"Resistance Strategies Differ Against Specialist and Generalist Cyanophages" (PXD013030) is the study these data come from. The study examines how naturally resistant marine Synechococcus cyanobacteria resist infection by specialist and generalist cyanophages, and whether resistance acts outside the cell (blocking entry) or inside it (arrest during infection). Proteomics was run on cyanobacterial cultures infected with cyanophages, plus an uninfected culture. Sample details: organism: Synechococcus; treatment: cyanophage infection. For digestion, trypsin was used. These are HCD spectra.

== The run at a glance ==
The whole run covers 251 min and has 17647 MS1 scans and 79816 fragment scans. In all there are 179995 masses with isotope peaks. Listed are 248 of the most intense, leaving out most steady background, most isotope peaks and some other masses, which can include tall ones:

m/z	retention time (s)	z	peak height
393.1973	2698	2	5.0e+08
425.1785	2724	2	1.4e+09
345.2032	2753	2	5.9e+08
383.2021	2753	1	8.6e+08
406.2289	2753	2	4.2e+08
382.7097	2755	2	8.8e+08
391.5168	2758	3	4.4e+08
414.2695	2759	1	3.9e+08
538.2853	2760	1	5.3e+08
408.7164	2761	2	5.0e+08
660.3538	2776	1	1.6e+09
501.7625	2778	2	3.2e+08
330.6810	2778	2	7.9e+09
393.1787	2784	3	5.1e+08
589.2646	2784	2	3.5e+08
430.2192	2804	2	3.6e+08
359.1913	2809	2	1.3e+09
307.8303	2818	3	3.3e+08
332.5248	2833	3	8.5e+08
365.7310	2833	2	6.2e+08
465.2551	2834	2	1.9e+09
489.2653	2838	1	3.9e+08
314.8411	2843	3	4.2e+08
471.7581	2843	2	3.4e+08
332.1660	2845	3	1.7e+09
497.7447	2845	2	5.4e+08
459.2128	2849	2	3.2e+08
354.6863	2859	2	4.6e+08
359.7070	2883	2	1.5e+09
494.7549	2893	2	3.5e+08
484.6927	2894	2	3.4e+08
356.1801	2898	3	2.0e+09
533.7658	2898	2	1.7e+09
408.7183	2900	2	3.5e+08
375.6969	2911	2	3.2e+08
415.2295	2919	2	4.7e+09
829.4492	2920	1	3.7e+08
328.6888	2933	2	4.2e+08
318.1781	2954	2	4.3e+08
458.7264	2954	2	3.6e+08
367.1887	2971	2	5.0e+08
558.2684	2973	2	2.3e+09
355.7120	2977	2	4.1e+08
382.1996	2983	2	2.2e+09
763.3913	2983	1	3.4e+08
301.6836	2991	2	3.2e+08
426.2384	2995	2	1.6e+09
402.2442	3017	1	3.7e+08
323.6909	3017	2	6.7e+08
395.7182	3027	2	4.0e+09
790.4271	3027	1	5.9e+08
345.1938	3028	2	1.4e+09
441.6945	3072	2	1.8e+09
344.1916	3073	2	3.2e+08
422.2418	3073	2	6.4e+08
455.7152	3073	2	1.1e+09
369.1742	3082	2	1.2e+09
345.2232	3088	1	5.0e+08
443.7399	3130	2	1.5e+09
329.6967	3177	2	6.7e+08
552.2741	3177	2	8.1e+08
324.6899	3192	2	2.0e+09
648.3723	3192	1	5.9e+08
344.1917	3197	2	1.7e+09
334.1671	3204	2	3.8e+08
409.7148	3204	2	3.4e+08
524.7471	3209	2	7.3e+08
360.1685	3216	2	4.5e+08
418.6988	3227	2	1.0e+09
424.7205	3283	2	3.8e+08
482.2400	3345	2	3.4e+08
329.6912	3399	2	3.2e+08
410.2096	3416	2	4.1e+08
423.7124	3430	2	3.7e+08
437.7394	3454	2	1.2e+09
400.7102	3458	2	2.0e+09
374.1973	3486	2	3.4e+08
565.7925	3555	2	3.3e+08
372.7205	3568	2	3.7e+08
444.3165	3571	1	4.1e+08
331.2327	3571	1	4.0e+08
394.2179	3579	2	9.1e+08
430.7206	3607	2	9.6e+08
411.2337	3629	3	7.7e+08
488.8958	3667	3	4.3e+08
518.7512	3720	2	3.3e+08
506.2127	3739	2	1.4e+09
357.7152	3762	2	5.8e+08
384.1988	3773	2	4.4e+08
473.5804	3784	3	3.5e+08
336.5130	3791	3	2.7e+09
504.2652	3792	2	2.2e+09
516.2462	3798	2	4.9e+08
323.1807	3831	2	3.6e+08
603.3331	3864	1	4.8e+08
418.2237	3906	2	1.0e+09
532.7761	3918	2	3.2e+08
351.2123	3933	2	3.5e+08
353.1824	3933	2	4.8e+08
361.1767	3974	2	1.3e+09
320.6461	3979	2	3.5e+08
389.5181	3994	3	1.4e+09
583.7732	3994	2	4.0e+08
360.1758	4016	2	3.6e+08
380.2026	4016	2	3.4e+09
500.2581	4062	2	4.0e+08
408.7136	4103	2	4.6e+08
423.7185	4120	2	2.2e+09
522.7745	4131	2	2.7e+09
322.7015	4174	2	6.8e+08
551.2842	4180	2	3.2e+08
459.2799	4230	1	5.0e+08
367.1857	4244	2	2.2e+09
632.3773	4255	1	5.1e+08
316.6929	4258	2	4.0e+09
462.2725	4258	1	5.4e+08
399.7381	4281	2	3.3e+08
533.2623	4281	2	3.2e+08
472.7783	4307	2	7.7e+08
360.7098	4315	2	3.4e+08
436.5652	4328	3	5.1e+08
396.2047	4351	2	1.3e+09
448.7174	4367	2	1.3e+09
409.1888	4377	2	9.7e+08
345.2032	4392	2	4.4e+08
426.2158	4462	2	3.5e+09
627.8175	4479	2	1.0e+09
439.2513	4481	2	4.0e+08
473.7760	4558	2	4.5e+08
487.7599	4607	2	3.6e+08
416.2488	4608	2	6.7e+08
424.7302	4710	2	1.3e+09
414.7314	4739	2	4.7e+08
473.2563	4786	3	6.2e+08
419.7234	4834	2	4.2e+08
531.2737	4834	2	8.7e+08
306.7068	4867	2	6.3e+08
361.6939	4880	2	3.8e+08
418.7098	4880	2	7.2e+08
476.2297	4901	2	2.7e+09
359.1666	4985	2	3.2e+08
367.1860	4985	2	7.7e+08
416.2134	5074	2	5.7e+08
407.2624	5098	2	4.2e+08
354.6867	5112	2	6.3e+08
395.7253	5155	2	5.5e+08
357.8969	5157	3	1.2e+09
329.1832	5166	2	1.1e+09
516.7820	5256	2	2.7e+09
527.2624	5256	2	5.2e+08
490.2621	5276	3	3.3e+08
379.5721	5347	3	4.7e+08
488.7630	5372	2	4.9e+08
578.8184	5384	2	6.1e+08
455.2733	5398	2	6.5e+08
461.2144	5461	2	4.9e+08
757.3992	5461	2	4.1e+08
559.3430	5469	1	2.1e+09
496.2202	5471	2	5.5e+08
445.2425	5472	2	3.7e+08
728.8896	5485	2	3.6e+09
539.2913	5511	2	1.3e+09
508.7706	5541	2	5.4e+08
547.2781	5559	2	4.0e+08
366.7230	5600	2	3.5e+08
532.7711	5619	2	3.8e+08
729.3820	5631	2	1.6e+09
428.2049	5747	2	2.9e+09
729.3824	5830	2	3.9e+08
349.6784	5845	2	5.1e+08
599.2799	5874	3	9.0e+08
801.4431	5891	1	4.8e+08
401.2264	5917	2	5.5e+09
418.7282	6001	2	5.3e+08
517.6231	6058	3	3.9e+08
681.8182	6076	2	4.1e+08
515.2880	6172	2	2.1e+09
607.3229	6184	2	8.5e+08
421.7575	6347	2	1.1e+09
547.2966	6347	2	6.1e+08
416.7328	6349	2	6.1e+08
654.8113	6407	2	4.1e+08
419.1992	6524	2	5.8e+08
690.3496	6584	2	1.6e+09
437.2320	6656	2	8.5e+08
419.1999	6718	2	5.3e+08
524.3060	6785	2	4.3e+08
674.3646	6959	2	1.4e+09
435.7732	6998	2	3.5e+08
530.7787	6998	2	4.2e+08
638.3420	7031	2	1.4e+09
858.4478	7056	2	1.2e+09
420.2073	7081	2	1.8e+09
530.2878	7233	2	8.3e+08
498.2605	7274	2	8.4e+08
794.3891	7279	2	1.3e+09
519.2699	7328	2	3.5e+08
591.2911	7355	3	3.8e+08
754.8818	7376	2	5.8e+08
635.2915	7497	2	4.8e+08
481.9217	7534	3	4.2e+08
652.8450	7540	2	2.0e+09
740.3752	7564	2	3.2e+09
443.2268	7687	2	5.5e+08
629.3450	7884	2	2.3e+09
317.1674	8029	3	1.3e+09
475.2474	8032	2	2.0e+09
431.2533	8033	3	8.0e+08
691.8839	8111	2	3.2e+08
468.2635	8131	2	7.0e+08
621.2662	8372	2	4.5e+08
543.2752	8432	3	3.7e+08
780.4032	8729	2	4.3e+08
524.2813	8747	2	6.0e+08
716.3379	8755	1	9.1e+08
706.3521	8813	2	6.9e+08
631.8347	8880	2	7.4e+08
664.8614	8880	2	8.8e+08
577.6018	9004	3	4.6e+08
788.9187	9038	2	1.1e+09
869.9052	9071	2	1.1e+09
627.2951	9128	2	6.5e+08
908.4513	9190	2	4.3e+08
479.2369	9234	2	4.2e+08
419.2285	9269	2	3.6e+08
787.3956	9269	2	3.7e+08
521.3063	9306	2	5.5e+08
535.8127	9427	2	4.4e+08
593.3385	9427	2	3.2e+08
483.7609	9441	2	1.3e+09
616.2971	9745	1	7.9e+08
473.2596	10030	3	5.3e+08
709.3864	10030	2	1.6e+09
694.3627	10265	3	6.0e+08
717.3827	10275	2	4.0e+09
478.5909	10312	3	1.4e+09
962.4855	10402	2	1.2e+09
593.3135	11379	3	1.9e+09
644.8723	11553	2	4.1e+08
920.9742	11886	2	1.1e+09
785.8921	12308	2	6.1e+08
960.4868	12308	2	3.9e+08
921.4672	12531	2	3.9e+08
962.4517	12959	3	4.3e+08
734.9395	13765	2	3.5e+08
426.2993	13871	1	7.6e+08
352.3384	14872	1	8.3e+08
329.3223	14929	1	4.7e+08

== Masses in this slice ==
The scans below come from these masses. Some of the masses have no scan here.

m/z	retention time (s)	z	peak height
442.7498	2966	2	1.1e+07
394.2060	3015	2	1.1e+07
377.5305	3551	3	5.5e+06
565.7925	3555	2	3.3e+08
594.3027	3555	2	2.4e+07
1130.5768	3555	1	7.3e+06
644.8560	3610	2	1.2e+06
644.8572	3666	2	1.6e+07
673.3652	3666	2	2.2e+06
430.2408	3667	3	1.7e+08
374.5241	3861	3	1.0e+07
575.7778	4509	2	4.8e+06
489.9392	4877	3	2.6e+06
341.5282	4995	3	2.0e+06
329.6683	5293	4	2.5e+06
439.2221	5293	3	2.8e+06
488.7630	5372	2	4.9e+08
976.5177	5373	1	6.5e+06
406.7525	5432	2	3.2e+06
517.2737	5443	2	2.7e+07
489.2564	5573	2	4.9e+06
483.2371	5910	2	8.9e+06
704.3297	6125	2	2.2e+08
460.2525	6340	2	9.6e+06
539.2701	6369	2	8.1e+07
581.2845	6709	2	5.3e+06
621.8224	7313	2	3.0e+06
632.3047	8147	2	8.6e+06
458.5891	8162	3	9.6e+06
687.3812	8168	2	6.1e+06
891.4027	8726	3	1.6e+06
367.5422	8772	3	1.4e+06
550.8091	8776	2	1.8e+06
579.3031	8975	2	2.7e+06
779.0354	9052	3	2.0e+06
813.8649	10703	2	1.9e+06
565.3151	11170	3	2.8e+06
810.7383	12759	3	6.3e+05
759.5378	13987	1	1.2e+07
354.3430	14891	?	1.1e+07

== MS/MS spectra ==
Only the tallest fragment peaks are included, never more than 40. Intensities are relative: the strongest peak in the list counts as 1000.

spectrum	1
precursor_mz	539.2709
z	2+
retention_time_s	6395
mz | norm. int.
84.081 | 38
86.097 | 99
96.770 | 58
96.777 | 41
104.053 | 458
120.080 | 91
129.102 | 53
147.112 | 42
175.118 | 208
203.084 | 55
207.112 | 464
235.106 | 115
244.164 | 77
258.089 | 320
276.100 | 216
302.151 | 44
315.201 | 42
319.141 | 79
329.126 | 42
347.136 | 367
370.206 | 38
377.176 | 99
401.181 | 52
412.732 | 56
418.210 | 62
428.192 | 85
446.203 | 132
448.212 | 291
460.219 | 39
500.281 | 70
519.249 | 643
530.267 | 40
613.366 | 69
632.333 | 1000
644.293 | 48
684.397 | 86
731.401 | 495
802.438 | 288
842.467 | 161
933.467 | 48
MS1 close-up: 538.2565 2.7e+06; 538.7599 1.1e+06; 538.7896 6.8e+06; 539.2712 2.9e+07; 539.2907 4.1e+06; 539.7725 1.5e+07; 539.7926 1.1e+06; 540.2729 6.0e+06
Top hit: GSMAVLAASDR, confident, 99%
Fragment annotation:
| m/z | ion |
|---|---|
| 86.097 | Imm-L/I |
| 104.053 | Imm-M |
| 175.118 | y1 |
| 203.084 | internal MA |
| 258.089 | b3-H2O |
| 276.100 | b3 |
| 302.151 | internal MAV |
| 319.141 | a4 |
| 329.126 | b4-H2O |
| 347.136 | b4 |
| 377.176 | y3 |
| 418.210 | a5 |
| 428.192 | b5-H2O |
| 446.203 | b5 |
| 448.212 | y4 |
| 519.249 | y5 |
| 530.267 | p-H2O^2 |
| 632.333 | y6 |
| 731.401 | y7 |
| 802.438 | y8 |

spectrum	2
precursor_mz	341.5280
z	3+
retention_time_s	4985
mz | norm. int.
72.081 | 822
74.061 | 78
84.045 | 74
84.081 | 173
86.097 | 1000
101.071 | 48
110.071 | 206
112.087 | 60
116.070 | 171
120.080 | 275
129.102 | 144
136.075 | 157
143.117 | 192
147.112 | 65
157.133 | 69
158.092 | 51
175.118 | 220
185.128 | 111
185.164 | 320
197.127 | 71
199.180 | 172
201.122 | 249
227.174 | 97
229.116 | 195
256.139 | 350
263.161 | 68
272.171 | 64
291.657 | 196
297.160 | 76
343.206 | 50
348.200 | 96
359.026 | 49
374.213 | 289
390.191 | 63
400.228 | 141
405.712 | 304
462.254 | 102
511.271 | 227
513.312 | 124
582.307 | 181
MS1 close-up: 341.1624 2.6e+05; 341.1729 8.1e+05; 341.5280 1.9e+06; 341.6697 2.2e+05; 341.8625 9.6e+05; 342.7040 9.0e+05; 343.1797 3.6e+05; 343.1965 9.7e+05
Top hit: VIDLAHGAAR, confident, 99%
Fragment annotation:
| m/z | ion |
|---|---|
| 72.081 | Imm-V |
| 86.097 | Imm-L/I |
| 110.071 | Imm-H |
| 112.087 | Imm-R-NH3 |
| 157.133 | internal LA-CO |
| 158.092 | y1-NH3 |
| 175.118 | y1 |
| 185.128 | internal LA |
| 185.164 | a2 |
| 201.122 | internal ID-CO |
| 229.116 | internal ID |
| 256.139 | y5^2 |
| 291.657 | y6^2 |
| 348.200 | y7^2 |
| 374.213 | y4 |
| 405.712 | y8^2 |
| 462.254 | y9^2 |
| 511.271 | y5 |
| 582.307 | y6 |

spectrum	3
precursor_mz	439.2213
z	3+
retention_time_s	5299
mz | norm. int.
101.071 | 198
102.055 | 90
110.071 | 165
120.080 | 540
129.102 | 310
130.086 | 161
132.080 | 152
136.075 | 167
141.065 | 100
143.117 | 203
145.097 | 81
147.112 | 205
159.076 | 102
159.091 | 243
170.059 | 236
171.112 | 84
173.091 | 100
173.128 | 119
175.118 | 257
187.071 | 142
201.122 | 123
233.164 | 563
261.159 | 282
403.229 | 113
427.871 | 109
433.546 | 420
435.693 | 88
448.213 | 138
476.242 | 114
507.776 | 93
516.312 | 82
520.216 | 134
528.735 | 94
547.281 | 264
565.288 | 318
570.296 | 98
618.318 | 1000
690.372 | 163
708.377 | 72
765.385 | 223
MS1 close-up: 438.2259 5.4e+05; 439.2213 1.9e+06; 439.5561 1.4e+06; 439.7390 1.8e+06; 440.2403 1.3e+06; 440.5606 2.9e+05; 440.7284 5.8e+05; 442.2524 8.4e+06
Top hit: WDRFEQHGIK, fairly confident, 90%
Fragment annotation:
| m/z | ion |
|---|---|
| 101.071 | Imm-Q |
| 102.055 | Imm-E |
| 110.071 | Imm-H |
| 120.080 | Imm-F |
| 129.102 | y1-H2O |
| 130.086 | y1-NH3 |
| 147.112 | y1 |
| 159.091 | Imm-W |
| 433.546 | p-NH3^3 |
| 507.776 | y8^2 |
| 520.216 | b8-NH3^2 |
| 528.735 | b8^2 |
| 565.288 | y9^2 |

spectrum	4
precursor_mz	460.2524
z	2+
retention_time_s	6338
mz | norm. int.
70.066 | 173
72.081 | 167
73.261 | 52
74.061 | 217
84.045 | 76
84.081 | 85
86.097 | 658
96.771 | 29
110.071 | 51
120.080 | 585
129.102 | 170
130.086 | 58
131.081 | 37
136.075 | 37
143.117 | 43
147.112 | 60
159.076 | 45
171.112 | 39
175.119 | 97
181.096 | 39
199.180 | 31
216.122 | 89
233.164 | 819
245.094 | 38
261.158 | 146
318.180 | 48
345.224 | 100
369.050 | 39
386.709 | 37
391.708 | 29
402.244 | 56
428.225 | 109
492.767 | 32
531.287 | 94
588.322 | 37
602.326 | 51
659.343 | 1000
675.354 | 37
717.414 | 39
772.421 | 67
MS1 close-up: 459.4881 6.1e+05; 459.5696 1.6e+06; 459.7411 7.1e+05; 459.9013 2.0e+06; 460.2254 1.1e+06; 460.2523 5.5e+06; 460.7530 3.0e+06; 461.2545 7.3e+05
Top hit: FIGAGEGIR, confident, 99%
Fragment annotation:
| m/z | ion |
|---|---|
| 84.045 | Imm-E-H2O |
| 86.097 | Imm-L/I |
| 120.080 | Imm-F |
| 143.117 | internal IG-CO |
| 171.112 | internal IG |
| 175.119 | y1 |
| 233.164 | a2 |
| 261.158 | b2 |
| 318.180 | b3 |
| 345.224 | y3 |
| 428.225 | b5-H2O |
| 531.287 | y5 |
| 602.326 | y6 |
| 659.343 | y7 |
| 772.421 | y8 |

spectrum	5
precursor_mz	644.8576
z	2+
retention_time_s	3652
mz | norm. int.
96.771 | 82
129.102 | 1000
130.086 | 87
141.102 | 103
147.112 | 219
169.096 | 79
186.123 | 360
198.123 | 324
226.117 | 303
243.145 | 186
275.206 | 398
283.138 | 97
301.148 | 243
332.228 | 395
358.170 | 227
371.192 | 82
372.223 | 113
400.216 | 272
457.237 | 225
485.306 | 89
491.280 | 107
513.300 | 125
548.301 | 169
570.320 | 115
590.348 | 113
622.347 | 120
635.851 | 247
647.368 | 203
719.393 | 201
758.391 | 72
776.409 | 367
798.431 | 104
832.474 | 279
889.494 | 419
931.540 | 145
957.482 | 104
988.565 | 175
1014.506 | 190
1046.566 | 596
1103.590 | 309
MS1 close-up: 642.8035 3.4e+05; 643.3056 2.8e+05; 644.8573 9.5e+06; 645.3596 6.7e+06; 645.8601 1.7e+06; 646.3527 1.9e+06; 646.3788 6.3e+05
Top hit: GKDVIE[+57.0215]VTDKK, tentative, 55%; GKDVIEVTDK[+57.0215]K, doubtful, 5%
Fragment annotation (top candidate):
| m/z | ion |
|---|---|
| 129.102 | y1-H2O |
| 130.086 | y1-NH3 |
| 147.112 | y1 |
| 169.096 | b2-NH3 |
| 186.123 | b2 |
| 275.206 | y2 |
| 283.138 | b3-H2O |
| 301.148 | b3 |
| 372.223 | y3-H2O |
| 400.216 | b4 |
| 485.306 | a5 |
| 491.280 | y4 |
| 513.300 | b5 |
| 590.348 | y5 |
| 635.851 | p-H2O^2 |
| 776.409 | y6 |
| 798.431 | b7 |
| 889.494 | y7 |
| 988.565 | y8 |
| 1014.506 | b9 |
| 1103.590 | y9 |

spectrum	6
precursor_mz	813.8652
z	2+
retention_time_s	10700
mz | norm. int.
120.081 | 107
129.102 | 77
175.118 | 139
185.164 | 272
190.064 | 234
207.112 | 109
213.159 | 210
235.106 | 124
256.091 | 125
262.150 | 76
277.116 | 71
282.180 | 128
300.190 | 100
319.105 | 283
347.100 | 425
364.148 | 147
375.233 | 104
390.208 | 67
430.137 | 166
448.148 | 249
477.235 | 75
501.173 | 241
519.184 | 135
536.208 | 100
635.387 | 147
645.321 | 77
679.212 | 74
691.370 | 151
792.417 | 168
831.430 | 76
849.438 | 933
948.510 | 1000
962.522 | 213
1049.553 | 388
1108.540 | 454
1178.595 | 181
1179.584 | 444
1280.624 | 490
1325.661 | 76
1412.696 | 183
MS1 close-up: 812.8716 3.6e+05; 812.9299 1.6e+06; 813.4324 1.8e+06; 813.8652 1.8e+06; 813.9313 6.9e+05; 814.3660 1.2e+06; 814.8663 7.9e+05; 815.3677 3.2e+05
Top hit: [+57.0215]-C[+57.0215]ETAC[+57.0215]PTDFLSIR, tentative, 55%; C[+57.0215]E[+57.0215]TAC[+57.0215]PTDFLSIR, doubtful, 20%
Fragment annotation (top candidate):
| m/z | ion |
|---|---|
| 120.081 | Imm-F |
| 175.118 | y1 |
| 190.064 | a1 |
| 319.105 | a2 |
| 347.100 | b2 |
| 364.148 | internal TDF |
| 375.233 | y3 |
| 430.137 | b3-H2O |
| 448.148 | b3 |
| 477.235 | internal TDFL |
| 501.173 | b4-H2O |
| 519.184 | b4 |
| 635.387 | y5 |
| 679.212 | b5 |
| 948.510 | y8 |
| 1108.540 | y9 |
| 1179.584 | y10 |
| 1280.624 | y11 |

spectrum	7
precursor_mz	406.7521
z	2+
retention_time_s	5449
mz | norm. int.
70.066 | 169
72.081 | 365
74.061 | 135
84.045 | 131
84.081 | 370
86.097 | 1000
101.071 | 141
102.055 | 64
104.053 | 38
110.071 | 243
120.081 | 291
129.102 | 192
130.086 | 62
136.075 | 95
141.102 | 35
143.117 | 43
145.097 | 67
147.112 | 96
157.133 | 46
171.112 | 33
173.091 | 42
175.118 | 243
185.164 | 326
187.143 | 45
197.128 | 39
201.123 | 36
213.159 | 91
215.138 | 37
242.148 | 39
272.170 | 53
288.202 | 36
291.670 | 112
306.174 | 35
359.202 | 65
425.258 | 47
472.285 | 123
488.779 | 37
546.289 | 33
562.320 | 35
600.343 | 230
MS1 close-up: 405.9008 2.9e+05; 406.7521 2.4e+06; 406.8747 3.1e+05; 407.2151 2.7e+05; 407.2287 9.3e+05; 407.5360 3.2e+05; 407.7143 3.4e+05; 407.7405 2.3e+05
Top hit: VIQISPR, confident, 98%
Fragment annotation:
| m/z | ion |
|---|---|
| 70.066 | Imm-P |
| 72.081 | Imm-V |
| 84.045 | Imm-Q-NH3 |
| 86.097 | Imm-L/I |
| 101.071 | Imm-Q |
| 175.118 | y1 |
| 185.164 | a2 |
| 201.123 | internal IS |
| 213.159 | b2 |
| 242.148 | internal IQ |
| 272.170 | y2 |
| 291.670 | y5-H2O^2 |
| 359.202 | y3 |
| 472.285 | y4 |
| 600.343 | y5 |

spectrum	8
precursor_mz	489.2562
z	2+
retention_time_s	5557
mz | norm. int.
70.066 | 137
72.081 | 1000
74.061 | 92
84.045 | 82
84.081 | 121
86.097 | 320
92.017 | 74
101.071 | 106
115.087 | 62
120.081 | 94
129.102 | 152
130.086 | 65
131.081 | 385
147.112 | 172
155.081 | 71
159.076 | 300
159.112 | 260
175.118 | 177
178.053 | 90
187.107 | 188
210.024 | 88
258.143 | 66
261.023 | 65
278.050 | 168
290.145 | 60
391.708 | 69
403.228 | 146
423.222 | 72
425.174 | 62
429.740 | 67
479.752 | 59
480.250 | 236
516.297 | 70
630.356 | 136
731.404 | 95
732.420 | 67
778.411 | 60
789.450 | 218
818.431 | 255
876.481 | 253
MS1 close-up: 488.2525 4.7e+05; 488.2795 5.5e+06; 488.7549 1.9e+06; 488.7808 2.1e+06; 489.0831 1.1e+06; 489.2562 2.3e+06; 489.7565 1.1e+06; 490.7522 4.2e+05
Top hit: SASTNILDR via the M+1 peak, fairly confident, 85%
Fragment annotation:
| m/z | ion |
|---|---|
| 74.061 | Imm-T |
| 86.097 | Imm-L/I |
| 131.081 | a2 |
| 159.076 | b2 |
| 175.118 | y1 |
| 290.145 | y2 |
| 403.228 | y3 |
| 479.752 | p-H2O^2 |
| 480.250 | p-H2O^2 iso1 |
| 630.356 | y5 |
| 731.404 | y6 |
| 818.431 | y7 |

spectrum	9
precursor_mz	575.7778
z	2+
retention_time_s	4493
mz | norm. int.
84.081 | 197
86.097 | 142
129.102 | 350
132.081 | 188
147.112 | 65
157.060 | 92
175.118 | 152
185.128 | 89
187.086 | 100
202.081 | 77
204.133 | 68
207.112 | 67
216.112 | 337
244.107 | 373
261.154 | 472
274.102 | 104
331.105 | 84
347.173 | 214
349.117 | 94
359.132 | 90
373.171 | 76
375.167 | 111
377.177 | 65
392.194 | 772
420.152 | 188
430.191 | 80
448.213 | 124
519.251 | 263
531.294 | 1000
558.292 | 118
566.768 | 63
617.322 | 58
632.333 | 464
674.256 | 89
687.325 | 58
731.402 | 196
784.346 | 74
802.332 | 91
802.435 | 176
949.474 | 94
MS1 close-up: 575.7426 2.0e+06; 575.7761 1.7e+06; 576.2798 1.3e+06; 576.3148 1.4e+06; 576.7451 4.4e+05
Relative to scan 1, this peptide measures about 73.01 Da heavier. Recurring here: scan 1's y1, y3, y4, y5, y6, y7 and y8. Shifted by that mass: that scan's b3 to 349.117, b4 to 420.152.
Top hit: [+57.0215]-GSM[+15.9949]AVLAASDR, leaning, 70%
Fragment annotation:
| m/z | ion |
|---|---|
| 86.097 | Imm-L/I |
| 175.118 | y1 |
| 202.081 | b2 |
| 274.102 | internal ASD |
| 331.105 | b3-H2O |
| 349.117 | b3 |
| 377.177 | y3 |
| 420.152 | b4 |
| 448.213 | y4 |
| 519.251 | y5 |
| 566.768 | p-H2O^2 |
| 632.333 | y6 |
| 731.402 | y7 |
| 802.435 | y8 |
| 949.474 | y9 |

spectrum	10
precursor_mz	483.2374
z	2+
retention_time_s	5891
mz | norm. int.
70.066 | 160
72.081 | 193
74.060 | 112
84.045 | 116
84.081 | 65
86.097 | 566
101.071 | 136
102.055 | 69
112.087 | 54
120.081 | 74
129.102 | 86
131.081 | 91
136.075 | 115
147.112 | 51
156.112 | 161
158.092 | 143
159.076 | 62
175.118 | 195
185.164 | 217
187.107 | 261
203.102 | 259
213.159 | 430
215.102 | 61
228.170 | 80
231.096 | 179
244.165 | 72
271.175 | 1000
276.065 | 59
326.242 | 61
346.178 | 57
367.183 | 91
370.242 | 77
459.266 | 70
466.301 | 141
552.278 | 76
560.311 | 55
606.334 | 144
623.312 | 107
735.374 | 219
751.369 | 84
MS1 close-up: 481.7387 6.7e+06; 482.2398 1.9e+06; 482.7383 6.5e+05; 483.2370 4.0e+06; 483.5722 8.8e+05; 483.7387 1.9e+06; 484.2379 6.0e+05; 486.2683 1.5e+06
Top hit: TEEFLNGR, confident, 99%
Fragment annotation:
| m/z | ion |
|---|---|
| 74.060 | a1 |
| 84.045 | Imm-E-H2O |
| 86.097 | Imm-L/I |
| 102.055 | Imm-E |
| 112.087 | Imm-R-NH3 |
| 120.081 | Imm-F |
| 158.092 | y1-NH3 |
| 175.118 | y1 |
| 203.102 | a2 |
| 231.096 | b2 |
| 346.178 | y3 |
| 459.266 | y4 |
| 606.334 | y5 |
| 735.374 | y6 |

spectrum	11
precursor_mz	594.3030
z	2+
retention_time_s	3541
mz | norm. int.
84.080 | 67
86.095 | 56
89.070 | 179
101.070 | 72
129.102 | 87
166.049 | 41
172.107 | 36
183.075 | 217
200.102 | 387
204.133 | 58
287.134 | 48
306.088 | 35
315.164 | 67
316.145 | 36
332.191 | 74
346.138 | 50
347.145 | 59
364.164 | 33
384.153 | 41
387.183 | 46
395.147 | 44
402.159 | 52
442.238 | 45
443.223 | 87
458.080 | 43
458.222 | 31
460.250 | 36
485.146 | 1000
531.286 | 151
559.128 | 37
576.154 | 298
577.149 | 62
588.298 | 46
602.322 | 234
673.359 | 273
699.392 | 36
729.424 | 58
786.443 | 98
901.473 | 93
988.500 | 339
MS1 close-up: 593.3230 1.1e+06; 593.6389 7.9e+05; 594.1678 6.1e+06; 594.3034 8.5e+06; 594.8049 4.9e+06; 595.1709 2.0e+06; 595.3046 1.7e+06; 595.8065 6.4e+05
Top hit: none found

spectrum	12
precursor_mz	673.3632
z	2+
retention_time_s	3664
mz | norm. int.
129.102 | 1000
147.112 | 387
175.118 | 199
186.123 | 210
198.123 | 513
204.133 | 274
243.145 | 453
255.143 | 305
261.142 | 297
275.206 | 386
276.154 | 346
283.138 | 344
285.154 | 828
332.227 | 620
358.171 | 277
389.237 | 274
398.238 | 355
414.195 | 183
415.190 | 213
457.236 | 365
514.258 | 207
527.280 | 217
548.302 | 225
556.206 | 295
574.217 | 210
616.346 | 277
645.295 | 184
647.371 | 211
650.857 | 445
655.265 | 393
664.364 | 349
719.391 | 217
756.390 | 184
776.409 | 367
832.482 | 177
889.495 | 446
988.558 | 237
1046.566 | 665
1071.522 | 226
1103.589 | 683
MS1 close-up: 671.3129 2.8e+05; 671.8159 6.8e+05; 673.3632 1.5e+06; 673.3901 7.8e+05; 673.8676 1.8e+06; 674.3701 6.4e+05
Top hit: GK[+114.0317]DVIEVTDKK, tentative, 55%
Fragment annotation:
| m/z | ion |
|---|---|
| 129.102 | y1-H2O |
| 147.112 | y1 |
| 275.206 | y2 |
| 415.190 | b3 |
| 514.258 | b4 |
| 664.364 | p-H2O^2 |
| 719.391 | y6 |
| 756.390 | b6 |
| 832.482 | y7 |
| 1046.566 | y9 |
| 1071.522 | b9 |

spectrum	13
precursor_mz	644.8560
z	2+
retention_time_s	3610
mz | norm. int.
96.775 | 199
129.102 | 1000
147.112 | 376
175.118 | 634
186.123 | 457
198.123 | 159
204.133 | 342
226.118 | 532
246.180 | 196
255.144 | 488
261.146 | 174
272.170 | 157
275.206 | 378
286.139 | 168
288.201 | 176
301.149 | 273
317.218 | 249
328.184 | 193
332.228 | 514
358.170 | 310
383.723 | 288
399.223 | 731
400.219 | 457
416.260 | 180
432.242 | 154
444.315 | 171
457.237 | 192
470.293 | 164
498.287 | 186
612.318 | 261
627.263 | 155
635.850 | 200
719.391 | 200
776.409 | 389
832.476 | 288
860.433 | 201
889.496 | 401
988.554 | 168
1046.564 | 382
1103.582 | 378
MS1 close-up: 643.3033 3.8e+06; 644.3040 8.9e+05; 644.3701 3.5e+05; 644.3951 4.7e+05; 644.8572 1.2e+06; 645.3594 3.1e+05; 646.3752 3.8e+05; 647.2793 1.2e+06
Top hit: GKDVIEVTDK[+57.0215]K, tentative, 45%; GKDVIE[+57.0215]VTDKK, doubtful, 15%; GKDVIEVTD[+57.0215]KK, doubtful, 10%
Fragment annotation (top candidate):
| m/z | ion |
|---|---|
| 129.102 | y1-H2O |
| 147.112 | y1 |
| 186.123 | b2 |
| 301.149 | b3 |
| 328.184 | internal DVI |
| 332.228 | y2 |
| 400.219 | b4 |
| 635.850 | p-H2O^2 |
| 776.409 | y6 |
| 889.496 | y7 |
| 988.554 | y8 |
| 1103.582 | y9 |

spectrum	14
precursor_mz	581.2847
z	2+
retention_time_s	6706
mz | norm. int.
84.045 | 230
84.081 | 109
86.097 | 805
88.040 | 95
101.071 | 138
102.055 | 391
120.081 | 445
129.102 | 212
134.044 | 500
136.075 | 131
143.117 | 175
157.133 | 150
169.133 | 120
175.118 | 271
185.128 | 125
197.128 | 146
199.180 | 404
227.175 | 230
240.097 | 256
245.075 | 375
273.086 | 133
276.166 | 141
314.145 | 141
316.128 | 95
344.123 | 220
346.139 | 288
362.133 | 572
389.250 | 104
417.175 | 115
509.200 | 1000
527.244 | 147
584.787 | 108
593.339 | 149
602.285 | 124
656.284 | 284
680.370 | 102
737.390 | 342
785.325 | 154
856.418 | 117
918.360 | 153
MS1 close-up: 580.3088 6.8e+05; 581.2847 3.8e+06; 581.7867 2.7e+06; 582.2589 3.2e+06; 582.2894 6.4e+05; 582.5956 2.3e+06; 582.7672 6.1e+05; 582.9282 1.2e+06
Top hit: [-17.0265]-QQGQGSGFITR, confident, 99%
Fragment annotation:
| m/z | ion |
|---|---|
| 84.045 | a1 |
| 86.097 | Imm-L/I |
| 101.071 | Imm-Q |
| 120.081 | Imm-F |
| 175.118 | y1 |
| 240.097 | b2 |
| 276.166 | y2 |
| 314.145 | internal QGQ |
| 389.250 | y3 |
| 593.339 | y5 |
| 680.370 | y6 |
| 737.390 | y7 |

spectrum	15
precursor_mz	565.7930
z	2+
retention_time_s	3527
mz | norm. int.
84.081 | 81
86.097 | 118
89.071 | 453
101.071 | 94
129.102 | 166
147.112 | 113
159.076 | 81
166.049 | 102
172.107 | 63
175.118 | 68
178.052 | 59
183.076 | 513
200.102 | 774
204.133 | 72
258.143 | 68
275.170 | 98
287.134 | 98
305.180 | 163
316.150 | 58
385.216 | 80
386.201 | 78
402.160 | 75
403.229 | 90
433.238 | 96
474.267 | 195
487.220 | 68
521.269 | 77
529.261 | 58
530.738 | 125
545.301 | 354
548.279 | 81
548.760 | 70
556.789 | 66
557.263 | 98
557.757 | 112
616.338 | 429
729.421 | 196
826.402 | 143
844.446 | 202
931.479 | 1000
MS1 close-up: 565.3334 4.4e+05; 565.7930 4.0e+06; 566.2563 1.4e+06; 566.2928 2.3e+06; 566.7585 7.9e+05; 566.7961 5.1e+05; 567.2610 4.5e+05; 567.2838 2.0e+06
Top hit: AQSDLAAAQQK, confident, 99%
Fragment annotation:
| m/z | ion |
|---|---|
| 84.081 | Imm-K-NH3 |
| 86.097 | Imm-L/I |
| 101.071 | Imm-Q |
| 129.102 | y1-H2O |
| 147.112 | y1 |
| 172.107 | a2 |
| 183.076 | b2-NH3 |
| 200.102 | b2 |
| 258.143 | y2-NH3 |
| 275.170 | y2 |
| 287.134 | b3 |
| 316.150 | internal SDL |
| 385.216 | y3-H2O |
| 386.201 | y3-NH3 |
| 402.160 | b4 |
| 403.229 | y3 |
| 474.267 | y4 |
| 521.269 | y10-H2O^2 |
| 545.301 | y5 |
| 556.789 | p-H2O^2 |
| 616.338 | y6 |
| 729.421 | y7 |
| 844.446 | y8 |
| 931.479 | y9 |

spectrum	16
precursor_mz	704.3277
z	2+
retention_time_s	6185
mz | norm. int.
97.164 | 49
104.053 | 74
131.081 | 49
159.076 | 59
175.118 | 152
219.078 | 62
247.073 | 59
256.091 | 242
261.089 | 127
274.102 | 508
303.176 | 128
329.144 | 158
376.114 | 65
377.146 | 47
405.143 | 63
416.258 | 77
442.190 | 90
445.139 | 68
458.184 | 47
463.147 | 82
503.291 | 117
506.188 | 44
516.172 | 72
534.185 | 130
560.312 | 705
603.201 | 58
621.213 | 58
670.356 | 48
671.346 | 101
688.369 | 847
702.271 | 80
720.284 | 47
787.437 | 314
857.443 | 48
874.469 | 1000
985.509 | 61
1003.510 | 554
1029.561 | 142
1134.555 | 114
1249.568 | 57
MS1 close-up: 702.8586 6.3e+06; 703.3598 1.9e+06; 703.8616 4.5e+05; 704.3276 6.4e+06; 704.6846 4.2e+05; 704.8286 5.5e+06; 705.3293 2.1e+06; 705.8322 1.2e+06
Top hit: none found

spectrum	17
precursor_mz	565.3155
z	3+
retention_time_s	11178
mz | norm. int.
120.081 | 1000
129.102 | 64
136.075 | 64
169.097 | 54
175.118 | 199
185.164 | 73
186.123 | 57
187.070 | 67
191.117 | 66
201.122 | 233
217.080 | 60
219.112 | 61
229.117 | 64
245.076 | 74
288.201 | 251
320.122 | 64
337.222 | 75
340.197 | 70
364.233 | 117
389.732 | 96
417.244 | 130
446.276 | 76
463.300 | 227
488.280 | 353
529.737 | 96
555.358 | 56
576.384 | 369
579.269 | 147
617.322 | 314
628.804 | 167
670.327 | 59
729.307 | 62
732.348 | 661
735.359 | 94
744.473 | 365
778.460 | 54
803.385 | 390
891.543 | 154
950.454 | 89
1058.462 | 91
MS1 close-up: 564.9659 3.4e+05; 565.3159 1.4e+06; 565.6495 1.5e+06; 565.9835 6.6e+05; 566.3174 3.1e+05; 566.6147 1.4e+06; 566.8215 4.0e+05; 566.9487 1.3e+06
Top hit: LLHVLPAFADEAELR, confident, 99%
Fragment annotation:
| m/z | ion |
|---|---|
| 120.081 | Imm-F |
| 169.097 | internal PA |
| 175.118 | y1 |
| 187.070 | internal AD |
| 191.117 | internal AF-CO |
| 217.080 | internal DE-CO |
| 219.112 | internal AF |
| 245.076 | internal DE |
| 288.201 | y2 |
| 337.222 | b6^2 |
| 364.233 | b3 |
| 417.244 | y3 |
| 446.276 | b8^2 |
| 463.300 | b4 |
| 488.280 | y4 |
| 576.384 | b5 |
| 617.322 | y5 |
| 732.348 | y6 |
| 744.473 | b7 |
| 803.385 | y7 |
| 891.543 | b8 |
| 950.454 | y8 |

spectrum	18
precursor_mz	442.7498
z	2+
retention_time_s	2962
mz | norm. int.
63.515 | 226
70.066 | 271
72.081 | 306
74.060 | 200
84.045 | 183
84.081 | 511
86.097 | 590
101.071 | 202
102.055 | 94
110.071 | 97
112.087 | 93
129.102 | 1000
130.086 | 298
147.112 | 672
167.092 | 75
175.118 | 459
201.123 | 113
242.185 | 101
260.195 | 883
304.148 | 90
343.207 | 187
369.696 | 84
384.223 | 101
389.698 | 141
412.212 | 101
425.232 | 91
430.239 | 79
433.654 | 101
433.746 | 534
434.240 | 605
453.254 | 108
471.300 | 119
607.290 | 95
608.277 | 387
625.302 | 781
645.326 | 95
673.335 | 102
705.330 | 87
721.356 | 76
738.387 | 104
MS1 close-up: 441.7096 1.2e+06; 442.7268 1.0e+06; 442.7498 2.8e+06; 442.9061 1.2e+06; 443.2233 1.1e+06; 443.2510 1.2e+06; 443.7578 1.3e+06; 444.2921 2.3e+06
Top hit: QQRPDLK, leaning, 70%
Fragment annotation:
| m/z | ion |
|---|---|
| 70.066 | Imm-P |
| 84.045 | Imm-Q-NH3 |
| 84.081 | Imm-K-NH3 |
| 86.097 | Imm-L/I |
| 101.071 | a1 |
| 112.087 | Imm-R-NH3 |
| 129.102 | y1-H2O |
| 130.086 | y1-NH3 |
| 147.112 | y1 |
| 242.185 | y2-H2O |
| 260.195 | y2 |
| 304.148 | b5-H2O^2 |
| 369.696 | b6^2 |
| 433.746 | p-H2O^2 |
| 434.240 | p-NH3^2 |
| 607.290 | b5-H2O |
| 608.277 | b5-NH3 |
| 625.302 | b5 |
| 721.356 | b6-NH3 |
| 738.387 | b6 |

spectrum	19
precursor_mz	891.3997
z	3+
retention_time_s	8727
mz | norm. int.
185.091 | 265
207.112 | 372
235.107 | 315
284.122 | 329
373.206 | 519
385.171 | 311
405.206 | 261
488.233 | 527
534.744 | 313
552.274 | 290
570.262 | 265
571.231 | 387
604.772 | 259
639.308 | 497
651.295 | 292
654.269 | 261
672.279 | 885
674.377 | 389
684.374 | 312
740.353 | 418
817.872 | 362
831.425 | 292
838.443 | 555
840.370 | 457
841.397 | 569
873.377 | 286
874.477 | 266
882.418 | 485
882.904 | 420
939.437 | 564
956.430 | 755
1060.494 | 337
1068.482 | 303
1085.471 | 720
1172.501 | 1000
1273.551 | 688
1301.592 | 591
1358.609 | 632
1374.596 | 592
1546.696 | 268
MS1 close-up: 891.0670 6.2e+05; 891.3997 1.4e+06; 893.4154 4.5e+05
Top hit: DPATDATPAVEASATTSEDTTSFTER via the M+1 peak, confident, 99%
Fragment annotation:
| m/z | ion |
|---|---|
| 185.091 | a2 |
| 207.112 | internal SF-CO |
| 235.107 | internal SF |
| 284.122 | b3 |
| 385.171 | b4 |
| 405.206 | y3 |
| 552.274 | y4 |
| 571.231 | b6 |
| 639.308 | y5 |
| 654.269 | b7-H2O |
| 672.279 | b7 |
| 740.353 | y6 |
| 840.370 | b9 |
| 841.397 | y7 |
| 939.437 | b10 |
| 956.430 | y8 |
| 1068.482 | b11 |
| 1085.471 | y9 |
| 1172.501 | y10 |
| 1273.551 | y11 |
| 1374.596 | y12 |

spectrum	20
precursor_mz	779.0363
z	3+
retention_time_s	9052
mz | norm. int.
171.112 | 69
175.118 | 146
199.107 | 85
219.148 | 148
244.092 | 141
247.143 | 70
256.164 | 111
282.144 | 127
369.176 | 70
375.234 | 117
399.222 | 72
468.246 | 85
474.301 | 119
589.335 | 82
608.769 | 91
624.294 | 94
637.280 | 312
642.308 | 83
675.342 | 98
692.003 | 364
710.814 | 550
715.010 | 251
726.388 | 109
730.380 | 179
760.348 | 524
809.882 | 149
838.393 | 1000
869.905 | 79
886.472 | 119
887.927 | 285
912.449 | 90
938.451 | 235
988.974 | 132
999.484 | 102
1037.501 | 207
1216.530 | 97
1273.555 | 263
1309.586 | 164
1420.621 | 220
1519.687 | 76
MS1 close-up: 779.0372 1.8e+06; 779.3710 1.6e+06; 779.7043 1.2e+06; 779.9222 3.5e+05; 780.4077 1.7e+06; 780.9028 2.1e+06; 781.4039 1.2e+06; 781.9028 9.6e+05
Top hit: SSSPTTVGVVFGGC[+57.0215]SGEHDVSIR, confident, 99%
Fragment annotation:
| m/z | ion |
|---|---|
| 171.112 | internal PT-CO |
| 175.118 | y1 |
| 199.107 | internal PT |
| 219.148 | internal VF-CO |
| 244.092 | b3-H2O |
| 247.143 | internal VF |
| 256.164 | internal VGV |
| 375.234 | y3 |
| 399.222 | internal PTTV |
| 474.301 | y4 |
| 608.769 | y11^2 |
| 637.280 | y12^2 |
| 642.308 | b7-H2O |
| 692.003 | y20^3 |
| 710.814 | y13^2 |
| 726.388 | y6 |
| 760.348 | y14^2 |
| 809.882 | y15^2 |
| 838.393 | y16^2 |
| 887.927 | y17^2 |
| 912.449 | y8 |
| 938.451 | y18^2 |
| 988.974 | y19^2 |
| 999.484 | y9 |
| 1037.501 | y20^2 |
| 1216.530 | y11 |
| 1273.555 | y12 |
| 1420.621 | y13 |
| 1519.687 | y14 |

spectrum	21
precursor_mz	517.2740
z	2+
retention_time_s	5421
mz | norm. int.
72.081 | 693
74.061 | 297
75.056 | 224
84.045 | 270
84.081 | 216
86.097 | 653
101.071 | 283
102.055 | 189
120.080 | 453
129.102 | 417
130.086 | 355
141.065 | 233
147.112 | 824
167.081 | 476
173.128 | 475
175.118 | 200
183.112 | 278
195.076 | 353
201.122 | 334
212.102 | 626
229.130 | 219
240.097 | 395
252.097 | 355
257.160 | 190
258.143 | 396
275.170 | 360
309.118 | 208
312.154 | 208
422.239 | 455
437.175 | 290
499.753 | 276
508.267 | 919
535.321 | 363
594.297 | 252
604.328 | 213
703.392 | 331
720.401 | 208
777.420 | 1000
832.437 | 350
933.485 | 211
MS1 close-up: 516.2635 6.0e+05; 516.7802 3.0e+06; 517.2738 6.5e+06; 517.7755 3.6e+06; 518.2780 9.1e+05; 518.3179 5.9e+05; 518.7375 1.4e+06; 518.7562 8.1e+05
Top hit: [+57.0215]-QAGGQLFQK, leaning, 65%
Fragment annotation:
| m/z | ion |
|---|---|
| 84.045 | Imm-Q-NH3 |
| 84.081 | Imm-K-NH3 |
| 86.097 | Imm-L/I |
| 101.071 | Imm-Q |
| 120.080 | Imm-F |
| 129.102 | y1-H2O |
| 130.086 | y1-NH3 |
| 147.112 | y1 |
| 229.130 | a2 |
| 240.097 | b2-NH3 |
| 257.160 | y2-H2O |
| 258.143 | y2-NH3 |
| 275.170 | y2 |
| 422.239 | y3 |
| 508.267 | p-H2O^2 |
| 535.321 | y4 |
| 594.297 | b6-H2O |
| 720.401 | y6 |
| 777.420 | y7 |

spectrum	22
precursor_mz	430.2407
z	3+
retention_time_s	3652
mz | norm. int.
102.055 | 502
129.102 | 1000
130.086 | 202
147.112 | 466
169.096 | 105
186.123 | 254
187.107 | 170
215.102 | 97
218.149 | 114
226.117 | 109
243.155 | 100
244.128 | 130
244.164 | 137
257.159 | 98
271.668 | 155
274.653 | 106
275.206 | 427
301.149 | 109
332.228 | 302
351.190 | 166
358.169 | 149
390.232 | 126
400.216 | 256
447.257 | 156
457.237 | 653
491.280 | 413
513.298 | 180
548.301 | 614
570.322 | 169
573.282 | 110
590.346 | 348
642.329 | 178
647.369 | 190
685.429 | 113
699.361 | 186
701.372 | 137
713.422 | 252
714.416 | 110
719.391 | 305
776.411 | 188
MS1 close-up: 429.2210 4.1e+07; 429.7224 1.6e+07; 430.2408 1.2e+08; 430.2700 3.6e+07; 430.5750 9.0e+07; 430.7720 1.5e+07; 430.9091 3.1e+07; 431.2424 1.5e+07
Top hit: [+57.0215]-GKDVIEVTDKK, tentative, 40%; GKD[+57.0215]VIEVTDKK, doubtful, 15%; GK[+57.0215]DVIEVTDKK, doubtful, 10%
Fragment annotation (top candidate):
| m/z | ion |
|---|---|
| 102.055 | Imm-E |
| 129.102 | y1-H2O |
| 130.086 | y1-NH3 |
| 147.112 | y1 |
| 187.107 | y3-NH3^2 |
| 215.102 | internal DV |
| 226.117 | b2-NH3 |
| 244.128 | internal KD |
| 275.206 | y2 |
| 351.190 | y6-H2O^2 |
| 358.169 | b3 |
| 390.232 | y3 |
| 457.237 | b4 |
| 491.280 | y4 |
| 570.322 | b5 |
| 590.346 | y5 |
| 699.361 | b6 |
| 701.372 | y6-H2O |
| 719.391 | y6 |

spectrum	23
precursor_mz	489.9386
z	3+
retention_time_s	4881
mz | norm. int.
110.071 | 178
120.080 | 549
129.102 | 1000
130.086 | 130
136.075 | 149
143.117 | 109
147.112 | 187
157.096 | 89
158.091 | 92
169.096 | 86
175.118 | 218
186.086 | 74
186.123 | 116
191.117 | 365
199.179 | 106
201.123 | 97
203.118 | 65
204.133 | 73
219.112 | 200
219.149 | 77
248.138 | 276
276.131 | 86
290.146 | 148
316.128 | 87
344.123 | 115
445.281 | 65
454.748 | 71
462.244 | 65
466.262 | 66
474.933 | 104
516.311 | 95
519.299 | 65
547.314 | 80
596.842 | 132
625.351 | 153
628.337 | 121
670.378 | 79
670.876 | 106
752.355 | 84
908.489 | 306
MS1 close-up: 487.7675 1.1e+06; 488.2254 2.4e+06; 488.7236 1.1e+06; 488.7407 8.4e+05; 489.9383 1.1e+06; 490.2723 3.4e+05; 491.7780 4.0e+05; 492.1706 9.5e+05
Top hit: AFGVK[+57.0215]PTGHAGLGAK, fairly confident, 90%
Fragment annotation:
| m/z | ion |
|---|---|
| 110.071 | Imm-H |
| 120.080 | Imm-F |
| 129.102 | y1-H2O |
| 130.086 | y1-NH3 |
| 147.112 | y1 |
| 157.096 | internal GV |
| 191.117 | a2 |
| 201.123 | y2-NH3 |
| 219.112 | b2 |
| 248.138 | a3 |
| 276.131 | b3 |
| 445.281 | y5 |
| 454.748 | y10^2 |
| 466.262 | y14^3 |
| 516.311 | y6 |
| 547.314 | y11^2 |
| 596.842 | y12^2 |
| 625.351 | y13^2 |
| 908.489 | y10 |

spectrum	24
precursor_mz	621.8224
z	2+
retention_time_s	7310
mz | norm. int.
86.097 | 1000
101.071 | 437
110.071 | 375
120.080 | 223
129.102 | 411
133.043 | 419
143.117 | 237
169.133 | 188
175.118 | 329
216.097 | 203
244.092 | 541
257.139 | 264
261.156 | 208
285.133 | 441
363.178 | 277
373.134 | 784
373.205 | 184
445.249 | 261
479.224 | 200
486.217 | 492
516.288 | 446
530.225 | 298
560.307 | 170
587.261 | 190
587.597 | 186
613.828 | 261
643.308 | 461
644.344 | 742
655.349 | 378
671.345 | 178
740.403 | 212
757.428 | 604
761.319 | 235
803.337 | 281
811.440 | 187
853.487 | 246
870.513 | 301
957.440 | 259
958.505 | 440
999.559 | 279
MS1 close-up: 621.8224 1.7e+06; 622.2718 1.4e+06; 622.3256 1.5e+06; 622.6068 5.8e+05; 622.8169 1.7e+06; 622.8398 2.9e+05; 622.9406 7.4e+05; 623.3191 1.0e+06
Top hit: HFFGVPGASAPR, fairly confident, 90%
Fragment annotation:
| m/z | ion |
|---|---|
| 110.071 | Imm-H |
| 120.080 | Imm-F |
| 175.118 | y1 |
| 257.139 | a2 |
| 285.133 | b2 |
| 655.349 | y7 |
| 811.440 | y9 |
| 958.505 | y10 |

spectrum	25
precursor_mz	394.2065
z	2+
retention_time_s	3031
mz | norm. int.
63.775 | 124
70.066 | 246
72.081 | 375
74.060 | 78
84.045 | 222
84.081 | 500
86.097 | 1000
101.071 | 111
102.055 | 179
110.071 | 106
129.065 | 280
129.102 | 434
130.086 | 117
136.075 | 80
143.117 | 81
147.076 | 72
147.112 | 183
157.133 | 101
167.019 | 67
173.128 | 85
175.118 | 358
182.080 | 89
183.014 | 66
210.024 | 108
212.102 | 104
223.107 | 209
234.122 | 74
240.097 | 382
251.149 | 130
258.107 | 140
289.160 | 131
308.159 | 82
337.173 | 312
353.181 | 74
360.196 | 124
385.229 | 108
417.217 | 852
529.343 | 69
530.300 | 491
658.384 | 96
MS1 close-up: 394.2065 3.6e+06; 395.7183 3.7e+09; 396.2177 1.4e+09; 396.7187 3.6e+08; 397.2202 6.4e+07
Top hit: EQLGANR, confident, 99%
Fragment annotation:
| m/z | ion |
|---|---|
| 84.045 | Imm-E-H2O |
| 86.097 | Imm-L/I |
| 101.071 | Imm-Q |
| 102.055 | a1 |
| 129.065 | internal GA |
| 175.118 | y1 |
| 240.097 | b2-H2O |
| 258.107 | b2 |
| 289.160 | y2 |
| 353.181 | b3-H2O |
| 360.196 | y3 |
| 417.217 | y4 |
| 530.300 | y5 |

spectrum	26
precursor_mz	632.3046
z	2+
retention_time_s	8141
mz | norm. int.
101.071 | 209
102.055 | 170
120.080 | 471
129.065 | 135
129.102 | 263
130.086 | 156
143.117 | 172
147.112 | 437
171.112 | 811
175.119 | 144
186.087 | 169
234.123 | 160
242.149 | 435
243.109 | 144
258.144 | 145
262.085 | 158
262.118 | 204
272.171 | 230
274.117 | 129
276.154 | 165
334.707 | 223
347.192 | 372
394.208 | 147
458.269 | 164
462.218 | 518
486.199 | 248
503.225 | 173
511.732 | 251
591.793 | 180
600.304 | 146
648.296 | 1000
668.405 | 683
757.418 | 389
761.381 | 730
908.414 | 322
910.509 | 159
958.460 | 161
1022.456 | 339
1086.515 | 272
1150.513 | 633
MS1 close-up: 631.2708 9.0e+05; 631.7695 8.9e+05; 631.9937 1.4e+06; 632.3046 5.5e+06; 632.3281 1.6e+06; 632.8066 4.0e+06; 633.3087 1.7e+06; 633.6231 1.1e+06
Top hit: IGANM[+15.9949]IWDAEK, confident, 99%
Fragment annotation:
| m/z | ion |
|---|---|
| 101.071 | internal GA-CO |
| 102.055 | Imm-E |
| 129.065 | internal GA |
| 129.102 | y1-H2O |
| 130.086 | y1-NH3 |
| 143.117 | a2 |
| 147.112 | y1 |
| 171.112 | b2 |
| 186.087 | internal AN |
| 242.149 | b3 |
| 243.109 | internal GAN |
| 258.144 | y2-H2O |
| 262.085 | internal NM[+15.9949] |
| 276.154 | y2 |
| 347.192 | y3 |
| 462.218 | y4 |
| 486.199 | b5-NH3 |
| 503.225 | b5 |
| 511.732 | y8^2 |
| 600.304 | p-CH4SO^2 |
| 648.296 | y5 |
| 761.381 | y6 |
| 908.414 | y7 |
| 958.460 | y8-CH4SO |
| 1022.456 | y8 |
| 1086.515 | y10-CH4SO |
| 1150.513 | y10 |

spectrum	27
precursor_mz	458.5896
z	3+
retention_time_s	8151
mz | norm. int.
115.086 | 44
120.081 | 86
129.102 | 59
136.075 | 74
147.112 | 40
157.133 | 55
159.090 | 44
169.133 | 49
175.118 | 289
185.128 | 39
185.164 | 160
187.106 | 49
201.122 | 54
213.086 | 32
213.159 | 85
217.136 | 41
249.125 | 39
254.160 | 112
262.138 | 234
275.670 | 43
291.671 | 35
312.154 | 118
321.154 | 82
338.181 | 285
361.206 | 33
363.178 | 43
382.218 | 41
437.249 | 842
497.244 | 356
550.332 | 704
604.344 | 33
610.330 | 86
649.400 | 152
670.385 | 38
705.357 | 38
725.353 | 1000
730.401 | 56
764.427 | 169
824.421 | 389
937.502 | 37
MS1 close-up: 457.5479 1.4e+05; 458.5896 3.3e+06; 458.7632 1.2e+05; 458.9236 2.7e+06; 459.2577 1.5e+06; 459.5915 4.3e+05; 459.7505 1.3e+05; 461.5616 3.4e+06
Top hit: RPQDLDVIVYR, confident, 99%
Fragment annotation:
| m/z | ion |
|---|---|
| 136.075 | Imm-Y |
| 175.118 | y1 |
| 185.164 | internal VI-CO |
| 213.159 | internal VI |
| 249.125 | b4^2 |
| 254.160 | b2 |
| 275.670 | y4^2 |
| 321.154 | y2-NH3 |
| 338.181 | y2 |
| 363.178 | b6^2 |
| 382.218 | b3 |
| 437.249 | y3 |
| 497.244 | b4 |
| 550.332 | y4 |
| 610.330 | b5 |
| 649.400 | y5 |
| 725.353 | b6 |
| 764.427 | y6 |
| 824.421 | b7 |
| 937.502 | b8 |

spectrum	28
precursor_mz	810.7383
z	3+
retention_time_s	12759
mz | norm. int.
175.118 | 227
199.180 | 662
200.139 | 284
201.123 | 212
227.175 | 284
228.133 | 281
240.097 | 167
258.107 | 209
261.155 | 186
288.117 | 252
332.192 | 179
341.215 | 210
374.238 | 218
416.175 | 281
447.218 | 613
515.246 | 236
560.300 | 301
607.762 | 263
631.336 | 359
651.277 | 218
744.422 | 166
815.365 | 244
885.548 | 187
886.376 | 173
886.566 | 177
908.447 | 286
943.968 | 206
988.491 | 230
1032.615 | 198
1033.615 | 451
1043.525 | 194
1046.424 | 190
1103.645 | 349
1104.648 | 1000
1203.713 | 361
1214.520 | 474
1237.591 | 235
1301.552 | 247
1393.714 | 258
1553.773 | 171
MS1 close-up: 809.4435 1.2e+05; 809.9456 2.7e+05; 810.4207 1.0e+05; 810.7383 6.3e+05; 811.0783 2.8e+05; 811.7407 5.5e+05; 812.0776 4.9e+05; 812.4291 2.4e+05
Top hit: SAEALGATSLLLSPAC[+57.0215]ASFDQYR via the M+2 peak, fairly confident, 90%
Fragment annotation:
| m/z | ion |
|---|---|
| 175.118 | y1 |
| 288.117 | b3 |
| 607.762 | y10^2 |
| 651.277 | y11^2 |
| 815.365 | y6 |
| 1046.424 | y8 |
| 1214.520 | y10 |
| 1301.552 | y11 |

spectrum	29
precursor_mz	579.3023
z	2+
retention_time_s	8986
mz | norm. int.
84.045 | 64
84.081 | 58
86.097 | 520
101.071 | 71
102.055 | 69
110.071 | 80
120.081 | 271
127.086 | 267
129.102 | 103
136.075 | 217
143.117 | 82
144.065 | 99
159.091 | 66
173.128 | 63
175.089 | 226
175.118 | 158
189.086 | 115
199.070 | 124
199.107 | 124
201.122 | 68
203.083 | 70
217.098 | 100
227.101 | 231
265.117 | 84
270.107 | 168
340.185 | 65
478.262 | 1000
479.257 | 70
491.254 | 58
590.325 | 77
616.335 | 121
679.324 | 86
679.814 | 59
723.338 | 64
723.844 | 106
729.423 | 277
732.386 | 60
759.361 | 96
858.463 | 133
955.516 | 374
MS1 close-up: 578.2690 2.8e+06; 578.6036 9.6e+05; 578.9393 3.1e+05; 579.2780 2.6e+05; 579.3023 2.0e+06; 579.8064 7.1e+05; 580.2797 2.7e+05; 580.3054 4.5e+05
Top hit: AMPELQEALR, confident, 99%
Fragment annotation:
| m/z | ion |
|---|---|
| 84.045 | Imm-E-H2O |
| 86.097 | Imm-L/I |
| 101.071 | Imm-Q |
| 102.055 | Imm-E |
| 175.089 | a2 |
| 175.118 | y1 |
| 199.107 | internal PE-CO |
| 203.083 | b2 |
| 227.101 | internal PE |
| 340.185 | internal PEL |
| 478.262 | y8^2 |
| 616.335 | y5 |
| 729.423 | y6 |
| 858.463 | y7 |
| 955.516 | y8 |

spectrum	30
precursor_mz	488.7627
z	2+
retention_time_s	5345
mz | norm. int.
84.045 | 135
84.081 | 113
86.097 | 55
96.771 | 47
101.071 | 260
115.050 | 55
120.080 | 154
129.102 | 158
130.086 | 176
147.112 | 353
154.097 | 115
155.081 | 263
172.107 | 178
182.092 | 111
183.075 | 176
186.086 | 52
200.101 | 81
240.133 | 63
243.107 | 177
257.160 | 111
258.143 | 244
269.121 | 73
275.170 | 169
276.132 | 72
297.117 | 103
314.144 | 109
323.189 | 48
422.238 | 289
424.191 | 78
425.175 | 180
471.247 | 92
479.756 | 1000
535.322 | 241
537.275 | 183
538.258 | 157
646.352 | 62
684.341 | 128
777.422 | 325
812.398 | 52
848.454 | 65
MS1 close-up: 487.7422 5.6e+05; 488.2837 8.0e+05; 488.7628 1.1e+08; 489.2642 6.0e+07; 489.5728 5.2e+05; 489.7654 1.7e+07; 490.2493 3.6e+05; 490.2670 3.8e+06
Top hit: QAGGQLFQK, confident, 99%
Fragment annotation:
| m/z | ion |
|---|---|
| 84.045 | Imm-Q-NH3 |
| 84.081 | Imm-K-NH3 |
| 86.097 | Imm-L/I |
| 101.071 | a1 |
| 115.050 | internal GG |
| 120.080 | Imm-F |
| 129.102 | y1-H2O |
| 130.086 | y1-NH3 |
| 147.112 | y1 |
| 172.107 | a2 |
| 182.092 | b2-H2O |
| 183.075 | b2-NH3 |
| 186.086 | internal GQ |
| 200.101 | b2 |
| 243.107 | internal GGQ |
| 257.160 | y2-H2O |
| 258.143 | y2-NH3 |
| 275.170 | y2 |
| 276.132 | internal FQ |
| 297.117 | b4-NH3 |
| 314.144 | b4 |
| 422.238 | y3 |
| 424.191 | b5-H2O |
| 425.175 | b5-NH3 |
| 479.756 | p-H2O^2 |
| 535.322 | y4 |
| 537.275 | b6-H2O |
| 538.258 | b6-NH3 |
| 646.352 | y5-NH3 |
| 684.341 | b7-H2O |
| 777.422 | y7 |
| 812.398 | b8-H2O |
| 848.454 | y8 |

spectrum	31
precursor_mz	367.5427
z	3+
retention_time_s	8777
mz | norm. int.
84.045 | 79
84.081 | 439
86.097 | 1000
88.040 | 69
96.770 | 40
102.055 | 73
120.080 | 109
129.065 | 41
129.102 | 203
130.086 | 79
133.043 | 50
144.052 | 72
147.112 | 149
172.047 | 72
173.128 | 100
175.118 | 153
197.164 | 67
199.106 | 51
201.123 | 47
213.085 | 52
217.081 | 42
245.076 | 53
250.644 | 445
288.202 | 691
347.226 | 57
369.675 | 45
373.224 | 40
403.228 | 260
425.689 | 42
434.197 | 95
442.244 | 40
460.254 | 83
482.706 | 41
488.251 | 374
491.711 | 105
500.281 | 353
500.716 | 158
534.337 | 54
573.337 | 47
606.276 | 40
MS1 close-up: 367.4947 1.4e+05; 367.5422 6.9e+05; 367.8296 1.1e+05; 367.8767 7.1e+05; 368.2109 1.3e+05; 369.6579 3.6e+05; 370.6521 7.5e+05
Top hit: KIMDLPDLR, confident, 99%
Fragment annotation:
| m/z | ion |
|---|---|
| 84.081 | Imm-K-NH3 |
| 86.097 | Imm-L/I |
| 88.040 | Imm-D |
| 175.118 | y1 |
| 213.085 | internal PD |
| 250.644 | y4^2 |
| 288.202 | y2 |
| 373.224 | b3 |
| 403.228 | y3 |
| 460.254 | a4 |
| 488.251 | b4 |
| 500.281 | y4 |

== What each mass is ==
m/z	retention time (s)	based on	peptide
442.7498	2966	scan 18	QQRPDLK (uncertain)
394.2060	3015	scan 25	EQLGANR
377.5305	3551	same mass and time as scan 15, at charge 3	AQSDLAAAQQK
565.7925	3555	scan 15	AQSDLAAAQQK
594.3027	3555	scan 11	no label
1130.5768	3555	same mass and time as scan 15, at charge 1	AQSDLAAAQQK
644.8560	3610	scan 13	GKDVIEVTDK[+57.0215]K (only a guess)
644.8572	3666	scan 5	GKDVIE[+57.0215]VTDKK (uncertain)
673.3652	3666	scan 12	GK[+114.0317]DVIEVTDKK (uncertain)
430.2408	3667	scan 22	[+57.0215]-GKDVIEVTDKK (only a guess)
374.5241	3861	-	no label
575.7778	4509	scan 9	[+57.0215]-GSM[+15.9949]AVLAASDR (uncertain)
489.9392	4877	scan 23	AFGVK[+57.0215]PTGHAGLGAK
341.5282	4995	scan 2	VIDLAHGAAR
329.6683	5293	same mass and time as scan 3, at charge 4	WDRFEQHGIK
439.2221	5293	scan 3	WDRFEQHGIK
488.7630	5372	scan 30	QAGGQLFQK
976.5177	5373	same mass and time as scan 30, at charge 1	QAGGQLFQK
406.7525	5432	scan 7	VIQISPR
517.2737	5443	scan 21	[+57.0215]-QAGGQLFQK (uncertain)
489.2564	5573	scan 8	SASTNILDR via the M+1 peak
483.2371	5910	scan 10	TEEFLNGR
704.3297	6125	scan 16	no label
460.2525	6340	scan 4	FIGAGEGIR
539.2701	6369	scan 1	GSMAVLAASDR
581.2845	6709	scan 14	[-17.0265]-QQGQGSGFITR
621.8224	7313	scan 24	HFFGVPGASAPR
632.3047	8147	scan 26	IGANM[+15.9949]IWDAEK
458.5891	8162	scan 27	RPQDLDVIVYR
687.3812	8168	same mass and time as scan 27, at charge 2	RPQDLDVIVYR
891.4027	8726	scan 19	DPATDATPAVEASATTSEDTTSFTER via the M+1 peak
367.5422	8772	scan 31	KIMDLPDLR
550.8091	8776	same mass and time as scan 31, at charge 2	KIMDLPDLR
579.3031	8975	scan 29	AMPELQEALR
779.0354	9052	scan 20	SSSPTTVGVVFGGC[+57.0215]SGEHDVSIR
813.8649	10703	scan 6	[+57.0215]-C[+57.0215]ETAC[+57.0215]PTDFLSIR (uncertain)
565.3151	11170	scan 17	LLHVLPAFADEAELR
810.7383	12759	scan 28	SAEALGATSLLLSPAC[+57.0215]ASFDQYR via the M+2 peak
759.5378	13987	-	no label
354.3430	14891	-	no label